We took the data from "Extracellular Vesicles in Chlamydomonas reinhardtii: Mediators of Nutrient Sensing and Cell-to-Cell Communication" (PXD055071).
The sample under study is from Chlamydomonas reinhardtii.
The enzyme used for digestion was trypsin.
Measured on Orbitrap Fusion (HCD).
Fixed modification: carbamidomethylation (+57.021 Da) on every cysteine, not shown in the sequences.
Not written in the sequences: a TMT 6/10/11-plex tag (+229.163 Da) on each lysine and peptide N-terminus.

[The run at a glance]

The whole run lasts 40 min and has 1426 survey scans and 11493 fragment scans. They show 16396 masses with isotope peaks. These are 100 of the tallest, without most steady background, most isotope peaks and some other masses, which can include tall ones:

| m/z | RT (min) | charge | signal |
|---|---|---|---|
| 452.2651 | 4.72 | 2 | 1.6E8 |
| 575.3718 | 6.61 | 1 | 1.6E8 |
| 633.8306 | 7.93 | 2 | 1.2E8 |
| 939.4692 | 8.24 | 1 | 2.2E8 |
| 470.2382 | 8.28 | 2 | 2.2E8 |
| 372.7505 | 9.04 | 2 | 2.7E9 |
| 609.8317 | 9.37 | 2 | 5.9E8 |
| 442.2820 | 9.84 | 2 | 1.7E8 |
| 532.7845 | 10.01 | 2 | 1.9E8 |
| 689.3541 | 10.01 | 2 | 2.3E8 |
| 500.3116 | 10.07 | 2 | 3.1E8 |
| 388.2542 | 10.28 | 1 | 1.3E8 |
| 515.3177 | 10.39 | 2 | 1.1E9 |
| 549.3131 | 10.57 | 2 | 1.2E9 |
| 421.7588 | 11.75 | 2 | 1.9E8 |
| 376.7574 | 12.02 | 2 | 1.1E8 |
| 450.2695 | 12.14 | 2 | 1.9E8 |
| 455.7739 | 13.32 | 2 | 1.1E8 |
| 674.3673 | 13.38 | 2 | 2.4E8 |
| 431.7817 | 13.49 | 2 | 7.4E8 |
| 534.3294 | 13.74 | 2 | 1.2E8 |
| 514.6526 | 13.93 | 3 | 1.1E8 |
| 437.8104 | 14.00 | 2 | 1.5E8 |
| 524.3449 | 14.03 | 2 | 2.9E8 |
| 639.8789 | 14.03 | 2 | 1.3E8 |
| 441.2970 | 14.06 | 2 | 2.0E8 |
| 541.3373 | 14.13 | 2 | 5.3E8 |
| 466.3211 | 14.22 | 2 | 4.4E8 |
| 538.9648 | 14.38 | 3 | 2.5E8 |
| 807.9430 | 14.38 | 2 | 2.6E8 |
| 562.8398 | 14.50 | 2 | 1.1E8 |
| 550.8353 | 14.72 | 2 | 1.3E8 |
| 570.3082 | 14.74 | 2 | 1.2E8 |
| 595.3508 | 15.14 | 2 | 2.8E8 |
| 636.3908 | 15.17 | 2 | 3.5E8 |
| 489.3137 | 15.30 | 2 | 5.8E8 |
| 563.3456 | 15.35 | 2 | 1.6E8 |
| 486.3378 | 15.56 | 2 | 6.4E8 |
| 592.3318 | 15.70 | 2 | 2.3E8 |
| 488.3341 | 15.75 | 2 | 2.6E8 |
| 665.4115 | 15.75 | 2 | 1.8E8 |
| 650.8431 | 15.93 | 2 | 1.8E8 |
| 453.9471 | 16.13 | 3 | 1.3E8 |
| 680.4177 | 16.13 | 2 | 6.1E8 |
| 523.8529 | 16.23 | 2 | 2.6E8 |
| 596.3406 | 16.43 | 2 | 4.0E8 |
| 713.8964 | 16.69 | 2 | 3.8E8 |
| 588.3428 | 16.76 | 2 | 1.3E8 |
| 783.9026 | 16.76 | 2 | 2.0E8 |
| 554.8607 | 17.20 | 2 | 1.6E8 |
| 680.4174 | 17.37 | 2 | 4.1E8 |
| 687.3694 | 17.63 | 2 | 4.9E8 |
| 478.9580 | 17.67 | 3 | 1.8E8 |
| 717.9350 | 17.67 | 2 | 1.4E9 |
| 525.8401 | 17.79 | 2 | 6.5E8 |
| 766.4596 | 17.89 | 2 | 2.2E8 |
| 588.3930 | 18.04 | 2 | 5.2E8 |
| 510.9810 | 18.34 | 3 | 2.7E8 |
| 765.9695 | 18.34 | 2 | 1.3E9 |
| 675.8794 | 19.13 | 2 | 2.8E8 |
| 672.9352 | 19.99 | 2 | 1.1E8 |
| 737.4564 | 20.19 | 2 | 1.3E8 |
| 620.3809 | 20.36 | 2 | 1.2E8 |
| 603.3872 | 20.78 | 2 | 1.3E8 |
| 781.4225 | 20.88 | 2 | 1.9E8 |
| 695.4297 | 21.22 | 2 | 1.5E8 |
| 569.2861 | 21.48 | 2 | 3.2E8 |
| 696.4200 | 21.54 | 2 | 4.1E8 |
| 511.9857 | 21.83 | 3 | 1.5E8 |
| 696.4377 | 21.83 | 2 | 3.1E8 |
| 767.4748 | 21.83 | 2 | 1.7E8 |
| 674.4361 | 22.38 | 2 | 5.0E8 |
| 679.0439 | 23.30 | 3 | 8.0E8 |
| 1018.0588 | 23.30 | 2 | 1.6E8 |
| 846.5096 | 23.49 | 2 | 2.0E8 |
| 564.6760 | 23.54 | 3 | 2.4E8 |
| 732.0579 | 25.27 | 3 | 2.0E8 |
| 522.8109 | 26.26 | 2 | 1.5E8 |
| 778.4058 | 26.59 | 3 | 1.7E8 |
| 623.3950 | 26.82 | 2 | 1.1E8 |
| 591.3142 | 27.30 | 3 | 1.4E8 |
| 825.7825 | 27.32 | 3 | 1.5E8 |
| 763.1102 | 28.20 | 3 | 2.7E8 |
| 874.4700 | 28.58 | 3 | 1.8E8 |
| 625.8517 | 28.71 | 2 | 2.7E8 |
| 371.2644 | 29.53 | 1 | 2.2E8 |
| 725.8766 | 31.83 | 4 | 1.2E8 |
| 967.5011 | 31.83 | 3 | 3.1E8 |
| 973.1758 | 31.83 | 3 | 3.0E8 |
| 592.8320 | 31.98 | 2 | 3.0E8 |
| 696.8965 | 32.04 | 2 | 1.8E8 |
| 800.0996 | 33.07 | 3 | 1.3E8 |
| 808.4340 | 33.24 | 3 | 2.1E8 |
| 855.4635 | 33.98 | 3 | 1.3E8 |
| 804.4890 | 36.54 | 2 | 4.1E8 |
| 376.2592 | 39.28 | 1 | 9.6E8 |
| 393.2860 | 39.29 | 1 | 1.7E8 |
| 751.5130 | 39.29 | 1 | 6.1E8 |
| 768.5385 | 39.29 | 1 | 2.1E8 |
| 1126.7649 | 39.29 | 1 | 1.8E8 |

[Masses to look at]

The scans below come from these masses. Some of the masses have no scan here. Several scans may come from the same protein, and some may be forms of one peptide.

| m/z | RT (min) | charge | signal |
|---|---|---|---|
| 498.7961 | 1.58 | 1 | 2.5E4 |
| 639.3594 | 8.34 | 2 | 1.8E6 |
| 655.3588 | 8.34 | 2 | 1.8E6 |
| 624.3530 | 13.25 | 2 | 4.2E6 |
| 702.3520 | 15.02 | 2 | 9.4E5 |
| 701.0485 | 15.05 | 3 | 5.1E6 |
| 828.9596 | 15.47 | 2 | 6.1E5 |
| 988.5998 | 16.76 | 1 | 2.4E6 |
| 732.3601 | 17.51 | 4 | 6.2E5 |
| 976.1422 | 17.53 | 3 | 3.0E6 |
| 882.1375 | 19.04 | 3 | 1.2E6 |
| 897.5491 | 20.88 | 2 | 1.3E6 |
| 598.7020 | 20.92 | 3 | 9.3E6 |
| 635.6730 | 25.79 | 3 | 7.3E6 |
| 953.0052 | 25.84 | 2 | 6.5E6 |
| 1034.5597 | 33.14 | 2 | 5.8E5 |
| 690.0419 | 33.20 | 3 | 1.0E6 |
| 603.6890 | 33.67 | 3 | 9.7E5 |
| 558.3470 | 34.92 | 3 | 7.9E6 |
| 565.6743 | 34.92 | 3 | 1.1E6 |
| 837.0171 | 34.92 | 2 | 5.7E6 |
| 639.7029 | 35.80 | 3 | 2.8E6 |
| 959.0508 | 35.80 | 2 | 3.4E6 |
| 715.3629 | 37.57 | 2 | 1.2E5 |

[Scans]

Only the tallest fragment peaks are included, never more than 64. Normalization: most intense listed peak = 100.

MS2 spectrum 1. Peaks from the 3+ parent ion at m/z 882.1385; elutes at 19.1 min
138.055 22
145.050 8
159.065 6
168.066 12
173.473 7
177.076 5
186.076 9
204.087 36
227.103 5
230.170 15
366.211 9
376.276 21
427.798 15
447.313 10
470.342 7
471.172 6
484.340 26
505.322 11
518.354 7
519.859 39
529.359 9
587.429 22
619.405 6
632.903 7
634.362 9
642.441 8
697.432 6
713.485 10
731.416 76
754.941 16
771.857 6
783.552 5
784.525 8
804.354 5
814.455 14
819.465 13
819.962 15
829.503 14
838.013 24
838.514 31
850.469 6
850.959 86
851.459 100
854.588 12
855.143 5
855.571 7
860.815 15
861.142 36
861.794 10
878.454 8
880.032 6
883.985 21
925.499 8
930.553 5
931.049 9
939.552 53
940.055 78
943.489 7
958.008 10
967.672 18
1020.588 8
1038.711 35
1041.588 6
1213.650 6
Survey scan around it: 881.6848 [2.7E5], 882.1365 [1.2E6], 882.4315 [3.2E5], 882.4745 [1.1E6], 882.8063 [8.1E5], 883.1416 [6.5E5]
Rank 1: KPVALAPEEDEEM(+15.99)PEEK
Match probability: 0.99
From: 1,3-beta-glucan synthase (CHLRE_13g574900v5, A0A2K3CZX6)
Identified fragments:
731.416 → y_4
519.859 → b_6++
1038.711 → b_6
484.340 → b_5++
587.429 → b_1
883.985 → b_12++
376.276 → y_1
967.672 → b_5
754.941 → b_10++
230.170 → intact tag
427.798 → b_4++
819.962 → b_11++ 13C
814.455 → y_5-CH4SO
819.465 → b_11++
854.588 → b_4
505.322 → y_2
366.211 → y_4++
634.362 → y_3
878.454 → y_5
943.489 → y_6-CH4SO
632.903 → b_8++
697.432 → b_9++
471.172 → int PEED
783.552 → b_3

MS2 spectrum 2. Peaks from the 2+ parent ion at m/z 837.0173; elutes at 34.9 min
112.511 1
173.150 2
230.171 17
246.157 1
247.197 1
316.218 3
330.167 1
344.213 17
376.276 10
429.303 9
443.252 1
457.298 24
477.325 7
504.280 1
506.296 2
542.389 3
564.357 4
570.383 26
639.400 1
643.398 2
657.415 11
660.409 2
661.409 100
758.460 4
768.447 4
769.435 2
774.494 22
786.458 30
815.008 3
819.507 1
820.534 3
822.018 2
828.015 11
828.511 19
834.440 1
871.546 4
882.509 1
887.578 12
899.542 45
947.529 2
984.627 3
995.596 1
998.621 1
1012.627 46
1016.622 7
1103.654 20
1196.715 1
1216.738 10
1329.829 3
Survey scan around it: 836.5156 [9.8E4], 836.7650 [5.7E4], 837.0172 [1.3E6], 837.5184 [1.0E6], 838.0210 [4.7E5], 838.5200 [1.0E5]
Rank 1: NLLSELLPSTK
Match probability: 0.99
From: 1,3-beta-glucan synthase (CHLRE_13g574900v5, A0A2K3CZX6)
Identified fragments:
661.409 → y_4
1012.627 → b_7
899.542 → b_6
786.458 → b_5
570.383 → b_3
457.298 → b_2
774.494 → y_5
1103.654 → y_8
828.511 → p-NH3++
344.213 → b_1
230.171 → intact tag
887.578 → y_6
657.415 → b_4
828.015 → p-H2O++
376.276 → y_1
1216.738 → y_9
429.303 → a_2
477.325 → y_2
1016.622 → y_7
758.460 → a_5
871.546 → a_6
564.357 → y_3
768.447 → b_5-H2O
542.389 → a_3
984.627 → a_7
1329.829 → y_10
316.218 → a_1
643.398 → y_4-H2O
769.435 → b_5-NH3
995.596 → b_7-NH3
1196.715 → b_9
639.400 → b_4-H2O
443.252 → int LLSE
882.509 → b_6-NH3
330.167 → int LSE

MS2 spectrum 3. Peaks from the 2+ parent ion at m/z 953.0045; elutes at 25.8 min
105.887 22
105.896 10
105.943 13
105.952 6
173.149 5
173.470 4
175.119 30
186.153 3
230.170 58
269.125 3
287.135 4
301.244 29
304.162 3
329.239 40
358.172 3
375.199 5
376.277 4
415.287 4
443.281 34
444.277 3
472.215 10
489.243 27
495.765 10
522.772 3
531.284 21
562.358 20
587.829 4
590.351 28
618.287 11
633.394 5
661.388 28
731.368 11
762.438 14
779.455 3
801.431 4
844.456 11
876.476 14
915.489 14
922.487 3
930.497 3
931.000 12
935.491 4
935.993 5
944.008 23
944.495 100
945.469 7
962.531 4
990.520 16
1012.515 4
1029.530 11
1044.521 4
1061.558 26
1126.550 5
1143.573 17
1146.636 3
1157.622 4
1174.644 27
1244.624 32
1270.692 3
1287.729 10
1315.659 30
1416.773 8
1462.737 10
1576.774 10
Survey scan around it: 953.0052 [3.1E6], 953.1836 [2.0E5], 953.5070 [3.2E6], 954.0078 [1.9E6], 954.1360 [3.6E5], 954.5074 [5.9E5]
Rank 1: VNFATNNALLENAER
Match probability: 0.99
From: 1,3-beta-glucan synthase (CHLRE_13g574900v5, A0A2K3CZX6)
Identified fragments:
944.495 → p-NH3++
230.170 → intact tag
329.239 → b_1
443.281 → b_2
1244.624 → y_11
175.119 → y_1
1315.659 → y_12
301.244 → a_1
661.388 → b_4
590.351 → b_3
489.243 → y_4
1174.644 → b_9
1061.558 → b_8
944.008 → p-H2O++
562.358 → a_3
1143.573 → y_10
990.520 → b_7
876.476 → b_6
762.438 → b_5
915.489 → y_8
731.368 → y_6
1029.530 → y_9
844.456 → y_7
618.287 → y_5
1462.737 → y_13
1287.729 → b_10
472.215 → y_4-NH3
1576.774 → y_14
1416.773 → b_11
375.199 → y_3
633.394 → a_4
1126.550 → y_10-NH3
415.287 → a_2
962.531 → a_7
1157.622 → b_9-NH3
1012.515 → y_9-NH3
287.135 → y_2-NH3
1270.692 → b_10-NH3
358.172 → y_3-NH3
304.162 → y_2

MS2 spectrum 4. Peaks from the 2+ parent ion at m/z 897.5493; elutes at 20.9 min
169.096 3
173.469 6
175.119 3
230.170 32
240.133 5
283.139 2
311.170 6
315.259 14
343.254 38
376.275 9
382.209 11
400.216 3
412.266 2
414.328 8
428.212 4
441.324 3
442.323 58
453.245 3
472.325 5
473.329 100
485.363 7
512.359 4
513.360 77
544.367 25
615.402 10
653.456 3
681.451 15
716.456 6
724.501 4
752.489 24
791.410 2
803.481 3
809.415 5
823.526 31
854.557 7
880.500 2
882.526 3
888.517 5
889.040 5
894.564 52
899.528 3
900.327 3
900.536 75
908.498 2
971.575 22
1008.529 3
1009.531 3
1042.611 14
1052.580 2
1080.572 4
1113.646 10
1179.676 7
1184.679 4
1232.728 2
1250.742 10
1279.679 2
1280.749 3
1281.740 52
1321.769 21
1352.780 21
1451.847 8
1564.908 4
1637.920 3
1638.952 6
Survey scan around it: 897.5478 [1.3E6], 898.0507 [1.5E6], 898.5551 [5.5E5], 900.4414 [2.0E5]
Rank 1: LVAPAAAAPSTAAPK
Match probability: 0.99
From: 1,3-beta-glucan synthase (CHLRE_13g574900v5, A0A2K3CZX6)
Identified fragments:
473.329 → y_2
513.360 → b_3
900.536 → y_7
442.323 → b_2
894.564 → b_8
1281.740 → y_12
343.254 → b_1
230.170 → intact tag
823.526 → b_7
544.367 → y_3
752.489 → b_6
971.575 → y_8
1352.780 → y_13
1321.769 → b_13
681.451 → b_5
315.259 → a_1
1042.611 → y_9
382.209 → int PAAAA
1250.742 → b_12
1113.646 → y_10
615.402 → y_4
376.275 → y_1
1451.847 → y_14
414.328 → a_2
485.363 → a_3
716.456 → y_5
311.170 → int APAA
240.133 → int APA
889.040 → p-NH3++
1184.679 → y_11
428.212 → int PSTAA
653.456 → a_5
169.096 → int AP
882.526 → y_7-H2O
803.481 → y_6
1232.728 → b_12-H2O

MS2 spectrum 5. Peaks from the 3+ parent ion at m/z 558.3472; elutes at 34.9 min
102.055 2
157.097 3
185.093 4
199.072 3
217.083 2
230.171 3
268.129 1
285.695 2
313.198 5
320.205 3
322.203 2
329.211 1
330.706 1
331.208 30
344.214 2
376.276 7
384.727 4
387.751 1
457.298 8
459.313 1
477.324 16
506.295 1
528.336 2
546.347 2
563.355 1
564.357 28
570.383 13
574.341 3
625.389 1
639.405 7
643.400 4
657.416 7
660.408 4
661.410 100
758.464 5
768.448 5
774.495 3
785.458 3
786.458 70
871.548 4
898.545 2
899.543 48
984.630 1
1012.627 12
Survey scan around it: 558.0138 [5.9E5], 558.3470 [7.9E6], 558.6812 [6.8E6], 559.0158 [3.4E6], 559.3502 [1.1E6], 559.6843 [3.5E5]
The same neutral mass as scan 2, at another charge and at about the same time. Recurring here: scan 2's b_5, b_6, b_7, y_1, y_2, y_3, y_4 and y_5.
Rank 1: NLLSELLPSTK
Match probability: 0.99
From: 1,3-beta-glucan synthase (CHLRE_13g574900v5, A0A2K3CZX6)
Identified fragments:
661.410 → y_4
786.458 → b_5
899.543 → b_6
331.208 → y_4++
564.357 → y_3
477.324 → y_2
570.383 → b_3
1012.627 → b_7
457.298 → b_2
657.416 → b_4
376.276 → y_1
639.405 → b_4-H2O
768.448 → b_5-H2O
758.464 → a_5
871.548 → a_6
643.400 → y_4-H2O
185.093 → int PS
230.171 → intact tag
774.495 → y_5
157.097 → int PS-CO
199.072 → int SE-H2O
102.055 → imm E
546.347 → y_3-H2O
217.083 → int SE
344.214 → b_1
322.203 → y_4-H2O++
387.751 → y_5++
459.313 → y_2-H2O
984.630 → a_7

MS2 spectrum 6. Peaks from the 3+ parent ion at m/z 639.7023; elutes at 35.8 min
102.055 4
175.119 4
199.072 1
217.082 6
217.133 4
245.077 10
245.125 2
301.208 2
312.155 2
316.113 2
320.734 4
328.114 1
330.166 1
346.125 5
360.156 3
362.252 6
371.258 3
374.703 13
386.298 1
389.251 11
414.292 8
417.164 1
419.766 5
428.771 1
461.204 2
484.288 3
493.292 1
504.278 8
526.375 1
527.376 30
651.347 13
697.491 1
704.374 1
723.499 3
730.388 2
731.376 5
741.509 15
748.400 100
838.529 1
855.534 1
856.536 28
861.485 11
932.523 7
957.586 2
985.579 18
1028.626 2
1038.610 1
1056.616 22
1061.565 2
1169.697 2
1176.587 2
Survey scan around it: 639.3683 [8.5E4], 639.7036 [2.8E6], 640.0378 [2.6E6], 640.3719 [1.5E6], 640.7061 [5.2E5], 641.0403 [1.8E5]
Rank 1: AILLTDEALPFDTLR
Match probability: 0.99
From: Flagellar associated protein (CHLRE_12g487700v5, A0A2K3D2B3)
Identified fragments:
748.400 → y_6
527.376 → b_3
856.536 → b_6
1056.616 → b_8
985.579 → b_7
741.509 → b_5
374.703 → y_6++
651.347 → y_5
861.485 → y_7
389.251 → y_3
245.077 → int DE
414.292 → b_2
504.278 → y_4
932.523 → y_8
217.082 → int TD
346.125 → int TDE
731.376 → y_6-NH3
175.119 → y_1
102.055 → imm E
723.499 → b_5-H2O
360.156 → int PFD
1169.697 → b_9
301.208 → b_1
461.204 → int PFDT
316.113 → int DEA
1061.565 → y_9
957.586 → a_7
730.388 → y_6-H2O
1176.587 → y_10
312.155 → int LTD-H2O
1028.626 → a_8
330.166 → int LTD
838.529 → b_6-H2O
1038.610 → b_8-H2O
386.298 → a_2
199.072 → int TD-H2O
417.164 → int TDEA
328.114 → int TDE-H2O

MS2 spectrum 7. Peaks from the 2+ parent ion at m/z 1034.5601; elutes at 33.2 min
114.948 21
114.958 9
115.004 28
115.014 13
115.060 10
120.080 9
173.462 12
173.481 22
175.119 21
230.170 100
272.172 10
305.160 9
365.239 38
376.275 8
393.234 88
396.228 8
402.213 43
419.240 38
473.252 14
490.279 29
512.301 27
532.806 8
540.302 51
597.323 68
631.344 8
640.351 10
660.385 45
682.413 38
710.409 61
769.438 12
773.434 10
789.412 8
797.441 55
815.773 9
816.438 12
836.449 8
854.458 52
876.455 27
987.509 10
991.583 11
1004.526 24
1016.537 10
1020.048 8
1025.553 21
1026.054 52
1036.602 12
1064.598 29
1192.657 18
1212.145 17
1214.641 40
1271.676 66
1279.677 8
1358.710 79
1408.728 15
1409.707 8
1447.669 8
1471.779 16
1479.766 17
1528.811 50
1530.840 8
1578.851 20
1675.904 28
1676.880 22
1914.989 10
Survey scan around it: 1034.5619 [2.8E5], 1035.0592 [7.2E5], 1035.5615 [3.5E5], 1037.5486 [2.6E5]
Rank 1: YFGLSGPLQSEAVAPFR
Match probability: 0.99
From: Alpha-2-macroglobulin domain-containing protein (CHLRE_16g677205v5, A0A2K3CVV5)
Identified fragments:
230.170 → intact tag
393.234 → b_1
1358.710 → y_13
597.323 → b_3
1271.676 → y_12
710.409 → b_4
797.441 → b_5
854.458 → b_6
1026.054 → p-NH3++
540.302 → b_2
1528.811 → y_15
660.385 → y_6
402.213 → y_3-NH3
1214.641 → y_11
365.239 → a_1
419.240 → y_3
682.413 → a_4
1064.598 → b_8
490.279 → y_4
1675.904 → y_16
512.301 → a_2
876.455 → y_8
1004.526 → y_9
175.119 → y_1
1025.553 → p-H2O++
1578.851 → b_13
1192.657 → b_9
1479.766 → b_12
1471.779 → y_14
1408.728 → b_11
473.252 → y_4-NH3
1036.602 → a_8
305.160 → y_2-NH3
120.080 → imm F
836.449 → b_6-H2O
1279.677 → b_10

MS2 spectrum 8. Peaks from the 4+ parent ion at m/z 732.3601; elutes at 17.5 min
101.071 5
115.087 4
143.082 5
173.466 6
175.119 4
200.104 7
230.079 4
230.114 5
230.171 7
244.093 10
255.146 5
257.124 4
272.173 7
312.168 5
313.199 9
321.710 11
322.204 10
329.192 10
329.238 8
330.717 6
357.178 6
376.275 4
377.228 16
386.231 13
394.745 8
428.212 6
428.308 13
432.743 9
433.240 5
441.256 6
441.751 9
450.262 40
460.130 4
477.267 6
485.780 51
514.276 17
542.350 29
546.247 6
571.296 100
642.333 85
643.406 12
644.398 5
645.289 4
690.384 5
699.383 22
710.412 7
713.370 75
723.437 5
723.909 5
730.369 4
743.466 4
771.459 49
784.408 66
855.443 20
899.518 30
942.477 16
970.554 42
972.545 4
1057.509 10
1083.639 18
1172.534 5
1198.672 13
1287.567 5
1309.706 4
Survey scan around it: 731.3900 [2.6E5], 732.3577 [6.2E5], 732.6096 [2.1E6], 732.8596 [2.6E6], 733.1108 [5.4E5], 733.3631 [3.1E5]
Rank 1: VVNTQQALDQAGANDDDSAAAAGGQGPR
Match probability: 0.99
From: 1,3-beta-glucan synthase (CHLRE_13g574900v5, A0A2K3CZX6)
Identified fragments:
571.296 → y_6
642.333 → y_7
713.370 → y_8
784.408 → y_9
771.459 → b_5
970.554 → b_7
899.518 → b_6
542.350 → b_3
855.443 → y_10
1083.639 → b_8
514.276 → y_5
942.477 → y_11
428.308 → b_2
1198.672 → b_9
1057.509 → y_12
244.093 → int DQ
329.192 → y_3
329.238 → b_1
230.171 → intact tag
200.104 → int QA
272.173 → y_2
428.212 → int QALD
357.178 → int LDQ
255.146 → y_2-NH3
1287.567 → y_14
1172.534 → y_13
230.114 → int TQ
101.071 → imm Q
143.082 → int AA
312.168 → y_3-NH3
230.079 → int ND
460.130 → int NDDD
175.119 → y_1
115.087 → int AA-CO
743.466 → a_5
1309.706 → b_10-NH3
257.124 → int QQ

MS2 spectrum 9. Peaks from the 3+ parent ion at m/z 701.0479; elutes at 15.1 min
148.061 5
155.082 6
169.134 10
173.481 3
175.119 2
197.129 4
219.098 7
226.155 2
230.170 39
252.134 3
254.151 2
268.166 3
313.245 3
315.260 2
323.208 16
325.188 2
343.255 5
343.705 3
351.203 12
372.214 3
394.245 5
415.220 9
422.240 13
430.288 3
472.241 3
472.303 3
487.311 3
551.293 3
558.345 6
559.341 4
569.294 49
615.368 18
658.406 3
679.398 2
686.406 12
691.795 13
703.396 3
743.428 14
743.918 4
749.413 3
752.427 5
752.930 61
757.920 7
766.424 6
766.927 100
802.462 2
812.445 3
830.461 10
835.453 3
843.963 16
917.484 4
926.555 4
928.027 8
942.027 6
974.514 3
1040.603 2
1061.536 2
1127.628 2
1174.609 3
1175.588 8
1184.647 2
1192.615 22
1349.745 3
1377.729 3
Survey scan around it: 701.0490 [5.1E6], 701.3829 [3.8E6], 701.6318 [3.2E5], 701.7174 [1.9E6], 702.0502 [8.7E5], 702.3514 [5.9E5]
Rank 1: LSGAGAGSSGSNKPGPVAE
Match probability: 0.99
From: 1,3-beta-glucan synthase (CHLRE_13g574900v5, A0A2K3CZX6)
Identified fragments:
766.927 → b_13++
569.294 → y_6
230.170 → intact tag
615.368 → b_5
843.963 → b_15++
743.428 → b_7
422.240 → int PGPVA
686.406 → b_6
351.203 → int PGPV
169.134 → int PV-CO
830.461 → b_8
415.220 → y_4
1175.588 → b_12
219.098 → y_2
757.920 → b_13-H2O++
942.027 → b_17++
558.345 → b_4
155.082 → int PG
148.061 → y_1
343.255 → b_1
197.129 → int PV
917.484 → b_9
926.555 → y_7
559.341 → int SNK
835.453 → b_15-NH3++
252.134 → int PGP
268.166 → int PVA
812.445 → b_8-H2O
974.514 → b_10
430.288 → b_2
472.241 → y_5
487.311 → b_3
658.406 → a_6
315.260 → a_1
1061.536 → b_11
1040.603 → y_8
802.462 → a_8
1127.628 → y_9
1184.647 → y_10
254.151 → int GPV
325.188 → int GPVA

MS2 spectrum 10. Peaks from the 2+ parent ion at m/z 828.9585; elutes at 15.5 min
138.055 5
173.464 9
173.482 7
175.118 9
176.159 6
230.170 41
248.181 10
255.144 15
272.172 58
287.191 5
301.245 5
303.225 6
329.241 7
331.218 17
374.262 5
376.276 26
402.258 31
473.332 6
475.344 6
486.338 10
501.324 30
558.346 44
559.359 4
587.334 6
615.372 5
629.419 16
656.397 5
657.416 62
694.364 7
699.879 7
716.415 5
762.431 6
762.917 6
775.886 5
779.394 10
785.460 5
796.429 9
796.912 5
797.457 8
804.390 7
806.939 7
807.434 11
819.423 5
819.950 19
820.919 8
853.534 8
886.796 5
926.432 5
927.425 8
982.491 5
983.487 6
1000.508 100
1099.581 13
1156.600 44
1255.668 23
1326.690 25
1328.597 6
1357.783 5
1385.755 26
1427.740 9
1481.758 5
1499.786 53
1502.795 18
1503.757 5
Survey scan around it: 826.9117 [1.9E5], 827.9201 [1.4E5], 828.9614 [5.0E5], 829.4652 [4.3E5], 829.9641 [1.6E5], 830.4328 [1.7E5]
Rank 1: TAVGVPVSTSAGEPR
Match probability: 0.99
From: ERD4-related membrane protein (CHLRE_08g360600v5, A0A2K3DGI6)
Identified fragments:
1000.508 → y_10
657.416 → b_5
272.172 → y_2
1156.600 → y_12
558.346 → b_4
230.170 → intact tag
402.258 → b_2
501.324 → b_3
1385.755 → b_13
1326.690 → y_14
1255.668 → y_13
819.950 → p-H2O++
331.218 → b_1
629.419 → a_5
255.144 → y_2-NH3
1099.581 → y_11
175.118 → y_1
853.534 → b_7
804.390 → y_8
473.332 → a_3
983.487 → y_10-NH3
303.225 → a_1
982.491 → y_10-H2O
374.262 → a_2

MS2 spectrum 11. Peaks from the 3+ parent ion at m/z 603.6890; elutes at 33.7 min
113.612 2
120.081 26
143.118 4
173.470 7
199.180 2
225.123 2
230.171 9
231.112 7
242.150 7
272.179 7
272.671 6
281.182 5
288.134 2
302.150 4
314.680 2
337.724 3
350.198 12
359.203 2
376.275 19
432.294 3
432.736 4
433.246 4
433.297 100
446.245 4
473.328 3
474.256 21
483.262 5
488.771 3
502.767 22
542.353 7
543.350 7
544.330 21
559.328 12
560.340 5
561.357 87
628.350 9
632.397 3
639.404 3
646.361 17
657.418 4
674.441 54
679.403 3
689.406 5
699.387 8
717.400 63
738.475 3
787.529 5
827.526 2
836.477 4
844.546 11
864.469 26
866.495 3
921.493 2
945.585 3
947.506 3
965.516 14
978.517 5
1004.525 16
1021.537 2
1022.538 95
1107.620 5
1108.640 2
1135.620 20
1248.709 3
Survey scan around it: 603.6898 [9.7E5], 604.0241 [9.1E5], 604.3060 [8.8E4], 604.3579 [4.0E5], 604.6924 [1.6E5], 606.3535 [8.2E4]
Rank 1: DTISAFTGILQGK
Match probability: 0.99
From: ATP synthase subunit beta, mitochondrial (ATP2, P38482)
Identified fragments:
433.297 → y_2
1022.538 → b_8
561.357 → y_3
717.400 → b_5
674.441 → y_4
120.081 → imm F
864.469 → b_6
544.330 → y_3-NH3
1135.620 → b_9
376.275 → y_1
646.361 → b_4
1004.525 → b_8-H2O
965.516 → b_7
559.328 → b_3
844.546 → y_6
230.171 → intact tag
628.350 → b_4-H2O
699.387 → b_5-H2O
543.350 → y_3-H2O
242.150 → int LQ
272.671 → y_3-NH3++
1107.620 → a_9
787.529 → y_5
281.182 → y_3++
689.406 → a_5
446.245 → b_2
657.418 → y_4-NH3
836.477 → a_6
337.724 → y_4++
947.506 → b_7-H2O
1248.709 → b_10
945.585 → y_7
827.526 → y_6-NH3

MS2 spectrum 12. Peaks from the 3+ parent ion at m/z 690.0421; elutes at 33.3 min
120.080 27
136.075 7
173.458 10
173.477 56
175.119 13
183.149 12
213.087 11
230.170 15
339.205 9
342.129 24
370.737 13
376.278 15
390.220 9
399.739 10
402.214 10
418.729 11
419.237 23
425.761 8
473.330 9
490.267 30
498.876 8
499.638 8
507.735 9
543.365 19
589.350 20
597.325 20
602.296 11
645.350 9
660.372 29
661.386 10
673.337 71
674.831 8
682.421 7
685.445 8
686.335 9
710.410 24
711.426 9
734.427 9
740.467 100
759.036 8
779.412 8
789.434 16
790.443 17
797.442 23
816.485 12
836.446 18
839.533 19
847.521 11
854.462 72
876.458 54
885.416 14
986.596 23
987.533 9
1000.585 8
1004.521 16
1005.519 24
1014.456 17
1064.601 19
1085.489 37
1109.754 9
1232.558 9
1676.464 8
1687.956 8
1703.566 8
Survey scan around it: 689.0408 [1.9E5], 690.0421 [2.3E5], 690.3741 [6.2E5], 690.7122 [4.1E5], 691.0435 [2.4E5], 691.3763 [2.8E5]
Same neutral mass as scan 7, in a different charge state and at about the same time. Recurring here: scan 7's b_4, b_5, b_6, b_8, y_1, y_3, y_8 and y_9.
Rank 1: YFGLSGPLQSEAVAPFR
Match probability: 0.99
From: Alpha-2-macroglobulin domain-containing protein (CHLRE_16g677205v5, A0A2K3CVV5)
Identified fragments:
854.462 → b_6
876.458 → y_8
120.080 → imm F
710.410 → b_4
797.442 → b_5
419.237 → y_3
589.350 → y_5
597.325 → b_3
1064.601 → b_8
836.446 → b_6-H2O
790.443 → y_7 13C
789.434 → y_7
1004.521 → y_9
230.170 → intact tag
175.119 → y_1
402.214 → y_3-NH3
339.205 → int PLQ
136.075 → imm Y

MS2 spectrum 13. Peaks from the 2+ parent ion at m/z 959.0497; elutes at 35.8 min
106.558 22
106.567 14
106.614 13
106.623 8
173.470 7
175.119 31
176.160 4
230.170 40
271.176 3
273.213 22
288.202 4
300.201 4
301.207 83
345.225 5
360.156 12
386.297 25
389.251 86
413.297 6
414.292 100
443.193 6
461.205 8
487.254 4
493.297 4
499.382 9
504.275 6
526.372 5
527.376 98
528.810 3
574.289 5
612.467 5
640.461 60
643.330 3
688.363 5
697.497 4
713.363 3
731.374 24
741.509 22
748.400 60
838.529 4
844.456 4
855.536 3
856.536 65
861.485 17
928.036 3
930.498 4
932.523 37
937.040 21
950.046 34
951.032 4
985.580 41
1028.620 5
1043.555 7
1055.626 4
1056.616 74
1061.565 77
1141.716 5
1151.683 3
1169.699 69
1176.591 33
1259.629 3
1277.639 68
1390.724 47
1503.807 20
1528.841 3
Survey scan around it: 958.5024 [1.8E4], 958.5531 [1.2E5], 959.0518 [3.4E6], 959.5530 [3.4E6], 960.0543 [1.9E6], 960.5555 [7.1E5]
The same neutral mass as scan 6, in a different charge state and at about the same time. The peaks in common include that scan's y_1, y_3, y_4, y_6, y_7, y_8, y_9 and y_10.
Rank 1: AILLTDEALPFDTLR
Match probability: 0.99
From: Flagellar associated protein (CHLRE_12g487700v5, A0A2K3D2B3)
Identified fragments:
414.292 → b_2
527.376 → b_3
389.251 → y_3
301.207 → b_1
1061.565 → y_9
1056.616 → b_8
1169.699 → b_9
1277.639 → y_11
856.536 → b_6
640.461 → b_4
748.400 → y_6
1390.724 → y_12
985.580 → b_7
230.170 → intact tag
932.523 → y_8
950.046 → p-H2O++
1176.591 → y_10
175.119 → y_1
386.297 → a_2
731.374 → y_6-NH3
741.509 → b_5
273.213 → a_1
1503.807 → y_13
861.485 → y_7
360.156 → int PFD
499.382 → a_3
461.205 → int PFDT
1043.555 → y_9-H2O
504.275 → y_4
612.467 → a_4
574.289 → int PFDTL
1028.620 → a_8
288.202 → y_2
487.254 → y_4-NH3
838.529 → b_6-H2O
844.456 → y_7-NH3
1528.841 → b_12
1151.683 → b_9-H2O
1259.629 → y_11-H2O
271.176 → y_2-NH3

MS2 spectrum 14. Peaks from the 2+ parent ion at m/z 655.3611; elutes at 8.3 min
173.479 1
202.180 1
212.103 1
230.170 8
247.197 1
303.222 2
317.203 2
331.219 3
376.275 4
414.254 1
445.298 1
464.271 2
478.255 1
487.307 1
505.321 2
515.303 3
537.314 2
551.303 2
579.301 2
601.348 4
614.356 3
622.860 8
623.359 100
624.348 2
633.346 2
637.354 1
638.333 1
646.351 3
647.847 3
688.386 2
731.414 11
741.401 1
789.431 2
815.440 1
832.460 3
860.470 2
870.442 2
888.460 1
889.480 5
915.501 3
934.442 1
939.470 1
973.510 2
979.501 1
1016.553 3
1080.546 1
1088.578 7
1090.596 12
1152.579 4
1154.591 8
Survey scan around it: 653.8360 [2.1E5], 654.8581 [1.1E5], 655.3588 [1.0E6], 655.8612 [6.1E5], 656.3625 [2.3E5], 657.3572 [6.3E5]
Rank 1: TM(+15.99)TPEEK
Match probability: 0.98
From: 1,3-beta-glucan synthase (CHLRE_13g574900v5, A0A2K3CZX6)
Identified fragments:
623.359 → p-CH4SO++
731.414 → y_4
230.170 → intact tag
376.275 → y_1
646.351 → p-H2O++
915.501 → y_6-CH4SO
331.219 → b_1
832.460 → y_5
515.303 → b_3-CH4SO
551.303 → a_3
505.321 → y_2
303.222 → a_1
579.301 → b_3
870.442 → b_6-CH4SO
815.440 → y_5-NH3
934.442 → b_6
478.255 → b_2
741.401 → b_5-CH4SO
979.501 → y_6
414.254 → b_2-CH4SO
487.307 → y_2-H2O

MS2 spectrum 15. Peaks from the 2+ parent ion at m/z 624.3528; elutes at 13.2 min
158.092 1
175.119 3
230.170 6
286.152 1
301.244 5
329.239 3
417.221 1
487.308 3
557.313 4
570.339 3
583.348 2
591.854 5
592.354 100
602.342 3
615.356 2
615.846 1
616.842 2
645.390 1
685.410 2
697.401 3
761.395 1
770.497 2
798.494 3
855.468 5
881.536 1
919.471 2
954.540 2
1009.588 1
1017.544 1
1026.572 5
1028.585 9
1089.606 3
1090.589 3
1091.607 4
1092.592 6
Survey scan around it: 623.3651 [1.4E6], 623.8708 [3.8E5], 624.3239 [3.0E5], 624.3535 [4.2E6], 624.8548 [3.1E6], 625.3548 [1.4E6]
Rank 1: VGTPTLM(+15.99)GAR
Match probability: 0.90
From: 1,3-beta-glucan synthase (CHLRE_13g574900v5, A0A2K3CZX6)
Identified fragments:
592.354 → p-CH4SO++
230.170 → intact tag
301.244 → a_1
855.468 → y_9-CH4SO
329.239 → b_1
487.308 → b_3
175.119 → y_1
798.494 → b_6
697.401 → y_7-CH4SO
685.410 → b_5
919.471 → y_9
770.497 → a_6
615.356 → p-H2O++
761.395 → y_7
1009.588 → b_9-CH4SO
881.536 → b_7-CH4SO
286.152 → y_3-NH3
615.846 → p-NH3++
158.092 → y_1-NH3

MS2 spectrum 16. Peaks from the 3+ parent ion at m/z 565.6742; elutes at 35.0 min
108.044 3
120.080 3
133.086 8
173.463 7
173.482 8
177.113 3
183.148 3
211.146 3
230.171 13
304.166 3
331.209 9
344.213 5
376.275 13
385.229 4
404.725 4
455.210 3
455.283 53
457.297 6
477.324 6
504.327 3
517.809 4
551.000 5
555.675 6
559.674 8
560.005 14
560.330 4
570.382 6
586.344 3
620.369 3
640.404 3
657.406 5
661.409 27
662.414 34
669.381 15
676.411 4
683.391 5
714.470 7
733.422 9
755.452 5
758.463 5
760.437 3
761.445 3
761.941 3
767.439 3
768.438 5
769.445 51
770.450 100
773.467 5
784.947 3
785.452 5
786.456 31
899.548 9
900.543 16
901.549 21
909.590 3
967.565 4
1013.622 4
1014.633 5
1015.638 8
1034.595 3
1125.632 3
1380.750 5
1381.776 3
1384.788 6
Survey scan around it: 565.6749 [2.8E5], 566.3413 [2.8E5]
Rank 1: no confident match

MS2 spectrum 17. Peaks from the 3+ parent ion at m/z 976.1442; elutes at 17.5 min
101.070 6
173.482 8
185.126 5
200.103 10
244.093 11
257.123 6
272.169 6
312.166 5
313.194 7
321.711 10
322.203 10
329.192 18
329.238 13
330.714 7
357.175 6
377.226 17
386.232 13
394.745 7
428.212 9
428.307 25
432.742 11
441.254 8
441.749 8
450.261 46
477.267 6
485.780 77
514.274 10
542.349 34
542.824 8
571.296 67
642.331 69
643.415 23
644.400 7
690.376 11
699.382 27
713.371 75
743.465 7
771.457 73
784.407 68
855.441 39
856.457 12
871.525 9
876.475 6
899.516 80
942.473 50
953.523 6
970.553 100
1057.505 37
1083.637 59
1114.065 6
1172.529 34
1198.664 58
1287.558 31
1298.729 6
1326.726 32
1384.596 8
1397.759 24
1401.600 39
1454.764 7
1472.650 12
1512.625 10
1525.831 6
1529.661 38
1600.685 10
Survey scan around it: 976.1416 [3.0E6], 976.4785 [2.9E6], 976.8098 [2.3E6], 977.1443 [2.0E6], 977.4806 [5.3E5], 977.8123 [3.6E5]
Same neutral mass as scan 8, in a different charge state and at about the same time. Recurring here: scan 8's y_7, y_8, y_9, y_10, y_11, y_12, y_13 and y_14.
Rank 1: VVNTQQALDQAGANDDDSAAAAGGQGPR
Match probability: 0.99
From: 1,3-beta-glucan synthase (CHLRE_13g574900v5, A0A2K3CZX6)
Identified fragments:
970.553 → b_7
899.516 → b_6
713.371 → y_8
771.457 → b_5
642.331 → y_7
784.407 → y_9
571.296 → y_6
1083.637 → b_8
1198.664 → b_9
942.473 → y_11
1401.600 → y_15
855.441 → y_10
1529.661 → y_17
1057.505 → y_12
1172.529 → y_13
542.349 → b_3
1326.726 → b_10
1287.558 → y_14
428.307 → b_2
1397.759 → b_11
329.192 → y_3
329.238 → b_1
1472.650 → y_16
244.093 → int DQ
514.274 → y_5
200.103 → int QA
1512.625 → y_17-NH3
1600.685 → y_18
871.525 → a_6
428.212 → int QALD
743.465 → a_5
101.070 → imm Q
272.169 → y_2
953.523 → b_7-NH3
1298.729 → a_10
1525.831 → b_13
357.175 → int LDQ
257.123 → int QQ
312.166 → y_3-NH3

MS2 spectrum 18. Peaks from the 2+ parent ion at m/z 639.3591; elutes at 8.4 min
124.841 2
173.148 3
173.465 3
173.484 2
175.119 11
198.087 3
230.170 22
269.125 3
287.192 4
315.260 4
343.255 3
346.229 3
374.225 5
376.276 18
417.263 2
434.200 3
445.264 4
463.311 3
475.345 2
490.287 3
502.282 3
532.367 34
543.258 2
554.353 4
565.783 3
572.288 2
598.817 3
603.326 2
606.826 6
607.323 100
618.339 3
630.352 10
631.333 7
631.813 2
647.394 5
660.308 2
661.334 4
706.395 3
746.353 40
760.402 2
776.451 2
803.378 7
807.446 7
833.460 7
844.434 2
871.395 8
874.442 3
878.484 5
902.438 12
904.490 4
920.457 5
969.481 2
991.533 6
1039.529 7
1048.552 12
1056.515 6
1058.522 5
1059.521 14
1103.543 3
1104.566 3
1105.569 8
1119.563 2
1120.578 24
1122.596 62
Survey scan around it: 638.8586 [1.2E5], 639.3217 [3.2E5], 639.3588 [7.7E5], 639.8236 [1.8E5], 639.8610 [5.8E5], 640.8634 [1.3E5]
Rank 1: GSAGEDGVK
Match probability: 0.99
From: 1,3-beta-glucan synthase (CHLRE_13g574900v5, A0A2K3CZX6)
Identified fragments:
746.353 → b_6
532.367 → y_3
230.170 → intact tag
376.276 → y_1
902.438 → b_8
630.352 → p-H2O++
631.333 → b_5
833.460 → y_6
803.378 → b_7
991.533 → y_8
647.394 → y_4
374.225 → b_2
904.490 → y_7
287.192 → b_1
445.264 → b_3
346.229 → a_2
874.442 → a_8
502.282 → b_4
475.345 → y_2
417.263 → a_3

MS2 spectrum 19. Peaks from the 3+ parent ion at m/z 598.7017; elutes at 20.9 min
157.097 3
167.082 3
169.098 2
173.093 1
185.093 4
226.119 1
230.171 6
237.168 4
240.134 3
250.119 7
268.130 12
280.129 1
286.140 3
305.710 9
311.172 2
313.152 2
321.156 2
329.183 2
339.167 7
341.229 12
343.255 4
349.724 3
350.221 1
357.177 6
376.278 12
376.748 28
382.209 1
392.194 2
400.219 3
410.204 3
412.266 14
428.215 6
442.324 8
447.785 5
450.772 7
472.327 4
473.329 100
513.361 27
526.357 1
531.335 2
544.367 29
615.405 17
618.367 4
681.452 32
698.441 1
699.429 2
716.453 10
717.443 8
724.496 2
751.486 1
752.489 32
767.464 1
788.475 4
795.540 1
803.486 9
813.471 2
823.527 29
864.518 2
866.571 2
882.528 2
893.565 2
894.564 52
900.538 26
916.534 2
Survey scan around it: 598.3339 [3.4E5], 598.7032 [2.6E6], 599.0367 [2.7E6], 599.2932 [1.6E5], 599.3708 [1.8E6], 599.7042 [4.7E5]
The same neutral mass as scan 4, at another charge and at about the same time. Recurring here: scan 4's b_8, y_1, y_2, y_3, y_4, y_5, y_6 and y_7.
Rank 1: LVAPAAAAPSTAAPK
Match probability: 0.99
From: 1,3-beta-glucan synthase (CHLRE_13g574900v5, A0A2K3CZX6)
Identified fragments:
473.329 → y_2
894.564 → b_8
752.489 → b_6
681.452 → b_5
823.527 → b_7
544.367 → y_3
513.361 → b_3
900.538 → y_7
615.405 → y_4
268.130 → int PST-H2O
376.278 → y_1
716.453 → y_5
803.486 → y_6
442.324 → b_2
450.772 → y_7++
428.215 → int PSTAA
230.171 → intact tag
357.177 → int APST
237.168 → y_2++
185.093 → int PS
343.255 → b_1
286.140 → int PST
167.082 → int PS-H2O
240.134 → int APA
349.724 → y_5-H2O++
157.097 → int PS-CO
866.571 → a_8
882.528 → y_7-H2O
311.172 → int APAA
699.429 → y_5-NH3
169.098 → int AP
724.496 → a_6
526.357 → y_3-H2O
173.093 → int TA
382.209 → int PAAAA
698.441 → y_5-H2O

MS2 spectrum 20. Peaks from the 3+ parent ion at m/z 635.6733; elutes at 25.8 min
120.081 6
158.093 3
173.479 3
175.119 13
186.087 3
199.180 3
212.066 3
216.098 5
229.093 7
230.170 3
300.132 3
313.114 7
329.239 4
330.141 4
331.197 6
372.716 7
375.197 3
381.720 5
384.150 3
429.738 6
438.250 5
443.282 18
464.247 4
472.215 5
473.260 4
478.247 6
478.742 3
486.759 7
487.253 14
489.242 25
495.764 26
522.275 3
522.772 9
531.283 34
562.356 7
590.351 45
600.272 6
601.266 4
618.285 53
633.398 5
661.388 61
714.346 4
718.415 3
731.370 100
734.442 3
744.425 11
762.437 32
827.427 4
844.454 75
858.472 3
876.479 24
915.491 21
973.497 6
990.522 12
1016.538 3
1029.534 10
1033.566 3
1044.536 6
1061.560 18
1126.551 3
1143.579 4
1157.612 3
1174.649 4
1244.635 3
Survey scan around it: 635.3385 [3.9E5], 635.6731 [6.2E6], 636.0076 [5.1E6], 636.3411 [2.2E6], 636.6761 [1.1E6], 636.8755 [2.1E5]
Same neutral mass as scan 3, at another charge and at about the same time. Recurring here: scan 3's y_4, y_5, y_6, y_7, y_8, y_9, y_10 and y_11.
Rank 1: VNFATNNALLENAER
Match probability: 0.99
From: 1,3-beta-glucan synthase (CHLRE_13g574900v5, A0A2K3CZX6)
Identified fragments:
731.370 → y_6
844.454 → y_7
661.388 → b_4
618.285 → y_5
590.351 → b_3
762.437 → b_5
489.242 → y_4
876.479 → b_6
915.491 → y_8
443.282 → b_2
1061.560 → b_8
175.119 → y_1
990.522 → b_7
744.425 → b_5-H2O
1029.534 → y_9
562.356 → a_3
229.093 → int NN
1044.536 → b_8-NH3
120.081 → imm F
973.497 → b_7-NH3
600.272 → y_5-H2O
633.398 → a_4
472.215 → y_4-NH3
216.098 → int TN
1143.579 → y_10
330.141 → int TNN
329.239 → b_1
827.427 → y_7-NH3
1174.649 → b_9
714.346 → y_6-NH3
375.197 → y_3
158.093 → y_1-NH3
734.442 → a_5
230.170 → intact tag
858.472 → b_6-H2O
1157.612 → b_9-NH3
1244.635 → y_11
186.087 → int NA
300.132 → int NNA
1126.551 → y_10-NH3
1033.566 → a_8

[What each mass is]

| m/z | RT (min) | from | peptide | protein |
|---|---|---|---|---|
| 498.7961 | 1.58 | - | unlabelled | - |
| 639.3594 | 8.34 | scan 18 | GSAGEDGVK | 1,3-beta-glucan synthase (A0A2K3CZX6) |
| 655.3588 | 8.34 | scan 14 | TM(+15.99)TPEEK | 1,3-beta-glucan synthase (A0A2K3CZX6) |
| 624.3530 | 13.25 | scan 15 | VGTPTLM(+15.99)GAR | 1,3-beta-glucan synthase (A0A2K3CZX6) |
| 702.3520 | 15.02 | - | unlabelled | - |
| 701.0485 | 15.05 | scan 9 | LSGAGAGSSGSNKPGPVAE | 1,3-beta-glucan synthase (A0A2K3CZX6) |
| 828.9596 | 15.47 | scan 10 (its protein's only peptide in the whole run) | TAVGVPVSTSAGEPR | ERD4-related membrane protein (A0A2K3DGI6) (rests on one peptide) |
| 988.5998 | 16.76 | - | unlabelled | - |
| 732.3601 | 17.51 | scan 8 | VVNTQQALDQAGANDDDSAAAAGGQGPR | 1,3-beta-glucan synthase (A0A2K3CZX6) |
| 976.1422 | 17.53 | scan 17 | VVNTQQALDQAGANDDDSAAAAGGQGPR | 1,3-beta-glucan synthase (A0A2K3CZX6) |
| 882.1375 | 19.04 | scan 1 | KPVALAPEEDEEM(+15.99)PEEK | 1,3-beta-glucan synthase (A0A2K3CZX6) |
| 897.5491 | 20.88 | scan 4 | LVAPAAAAPSTAAPK | 1,3-beta-glucan synthase (A0A2K3CZX6) |
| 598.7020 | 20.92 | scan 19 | LVAPAAAAPSTAAPK | 1,3-beta-glucan synthase (A0A2K3CZX6) |
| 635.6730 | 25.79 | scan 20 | VNFATNNALLENAER | 1,3-beta-glucan synthase (A0A2K3CZX6) |
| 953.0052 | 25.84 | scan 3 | VNFATNNALLENAER | 1,3-beta-glucan synthase (A0A2K3CZX6) |
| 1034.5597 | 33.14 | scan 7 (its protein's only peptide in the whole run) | YFGLSGPLQSEAVAPFR | Alpha-2-macroglobulin domain-containing protein (A0A2K3CVV5) (rests on one peptide) |
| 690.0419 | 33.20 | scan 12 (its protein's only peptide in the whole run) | YFGLSGPLQSEAVAPFR | Alpha-2-macroglobulin domain-containing protein (A0A2K3CVV5) (rests on one peptide) |
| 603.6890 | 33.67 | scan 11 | DTISAFTGILQGK | ATP2 |
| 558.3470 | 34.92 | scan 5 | NLLSELLPSTK | 1,3-beta-glucan synthase (A0A2K3CZX6) |
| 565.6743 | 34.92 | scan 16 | unlabelled | - |
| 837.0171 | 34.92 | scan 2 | NLLSELLPSTK | 1,3-beta-glucan synthase (A0A2K3CZX6) |
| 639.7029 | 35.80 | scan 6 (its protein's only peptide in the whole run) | AILLTDEALPFDTLR | Flagellar associated protein (A0A2K3D2B3) (rests on one peptide) |
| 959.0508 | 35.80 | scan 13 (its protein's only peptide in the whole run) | AILLTDEALPFDTLR | Flagellar associated protein (A0A2K3D2B3) (rests on one peptide) |
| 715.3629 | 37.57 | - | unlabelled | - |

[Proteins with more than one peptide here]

- Scans 1, 2, 3, 4, 5, 8, 9, 14, 15, 17, 18, 19 and 20: 9 peptides of 1,3-beta-glucan synthase (CHLRE_13g574900v5, A0A2K3CZX6). These scans cover residues 155-169, 219-235, 1008-1035, 1166-1172, 1308-1316, 1366-1375, 1686-1704, 2907-2917 and 3562-3576 of its 3592 residues.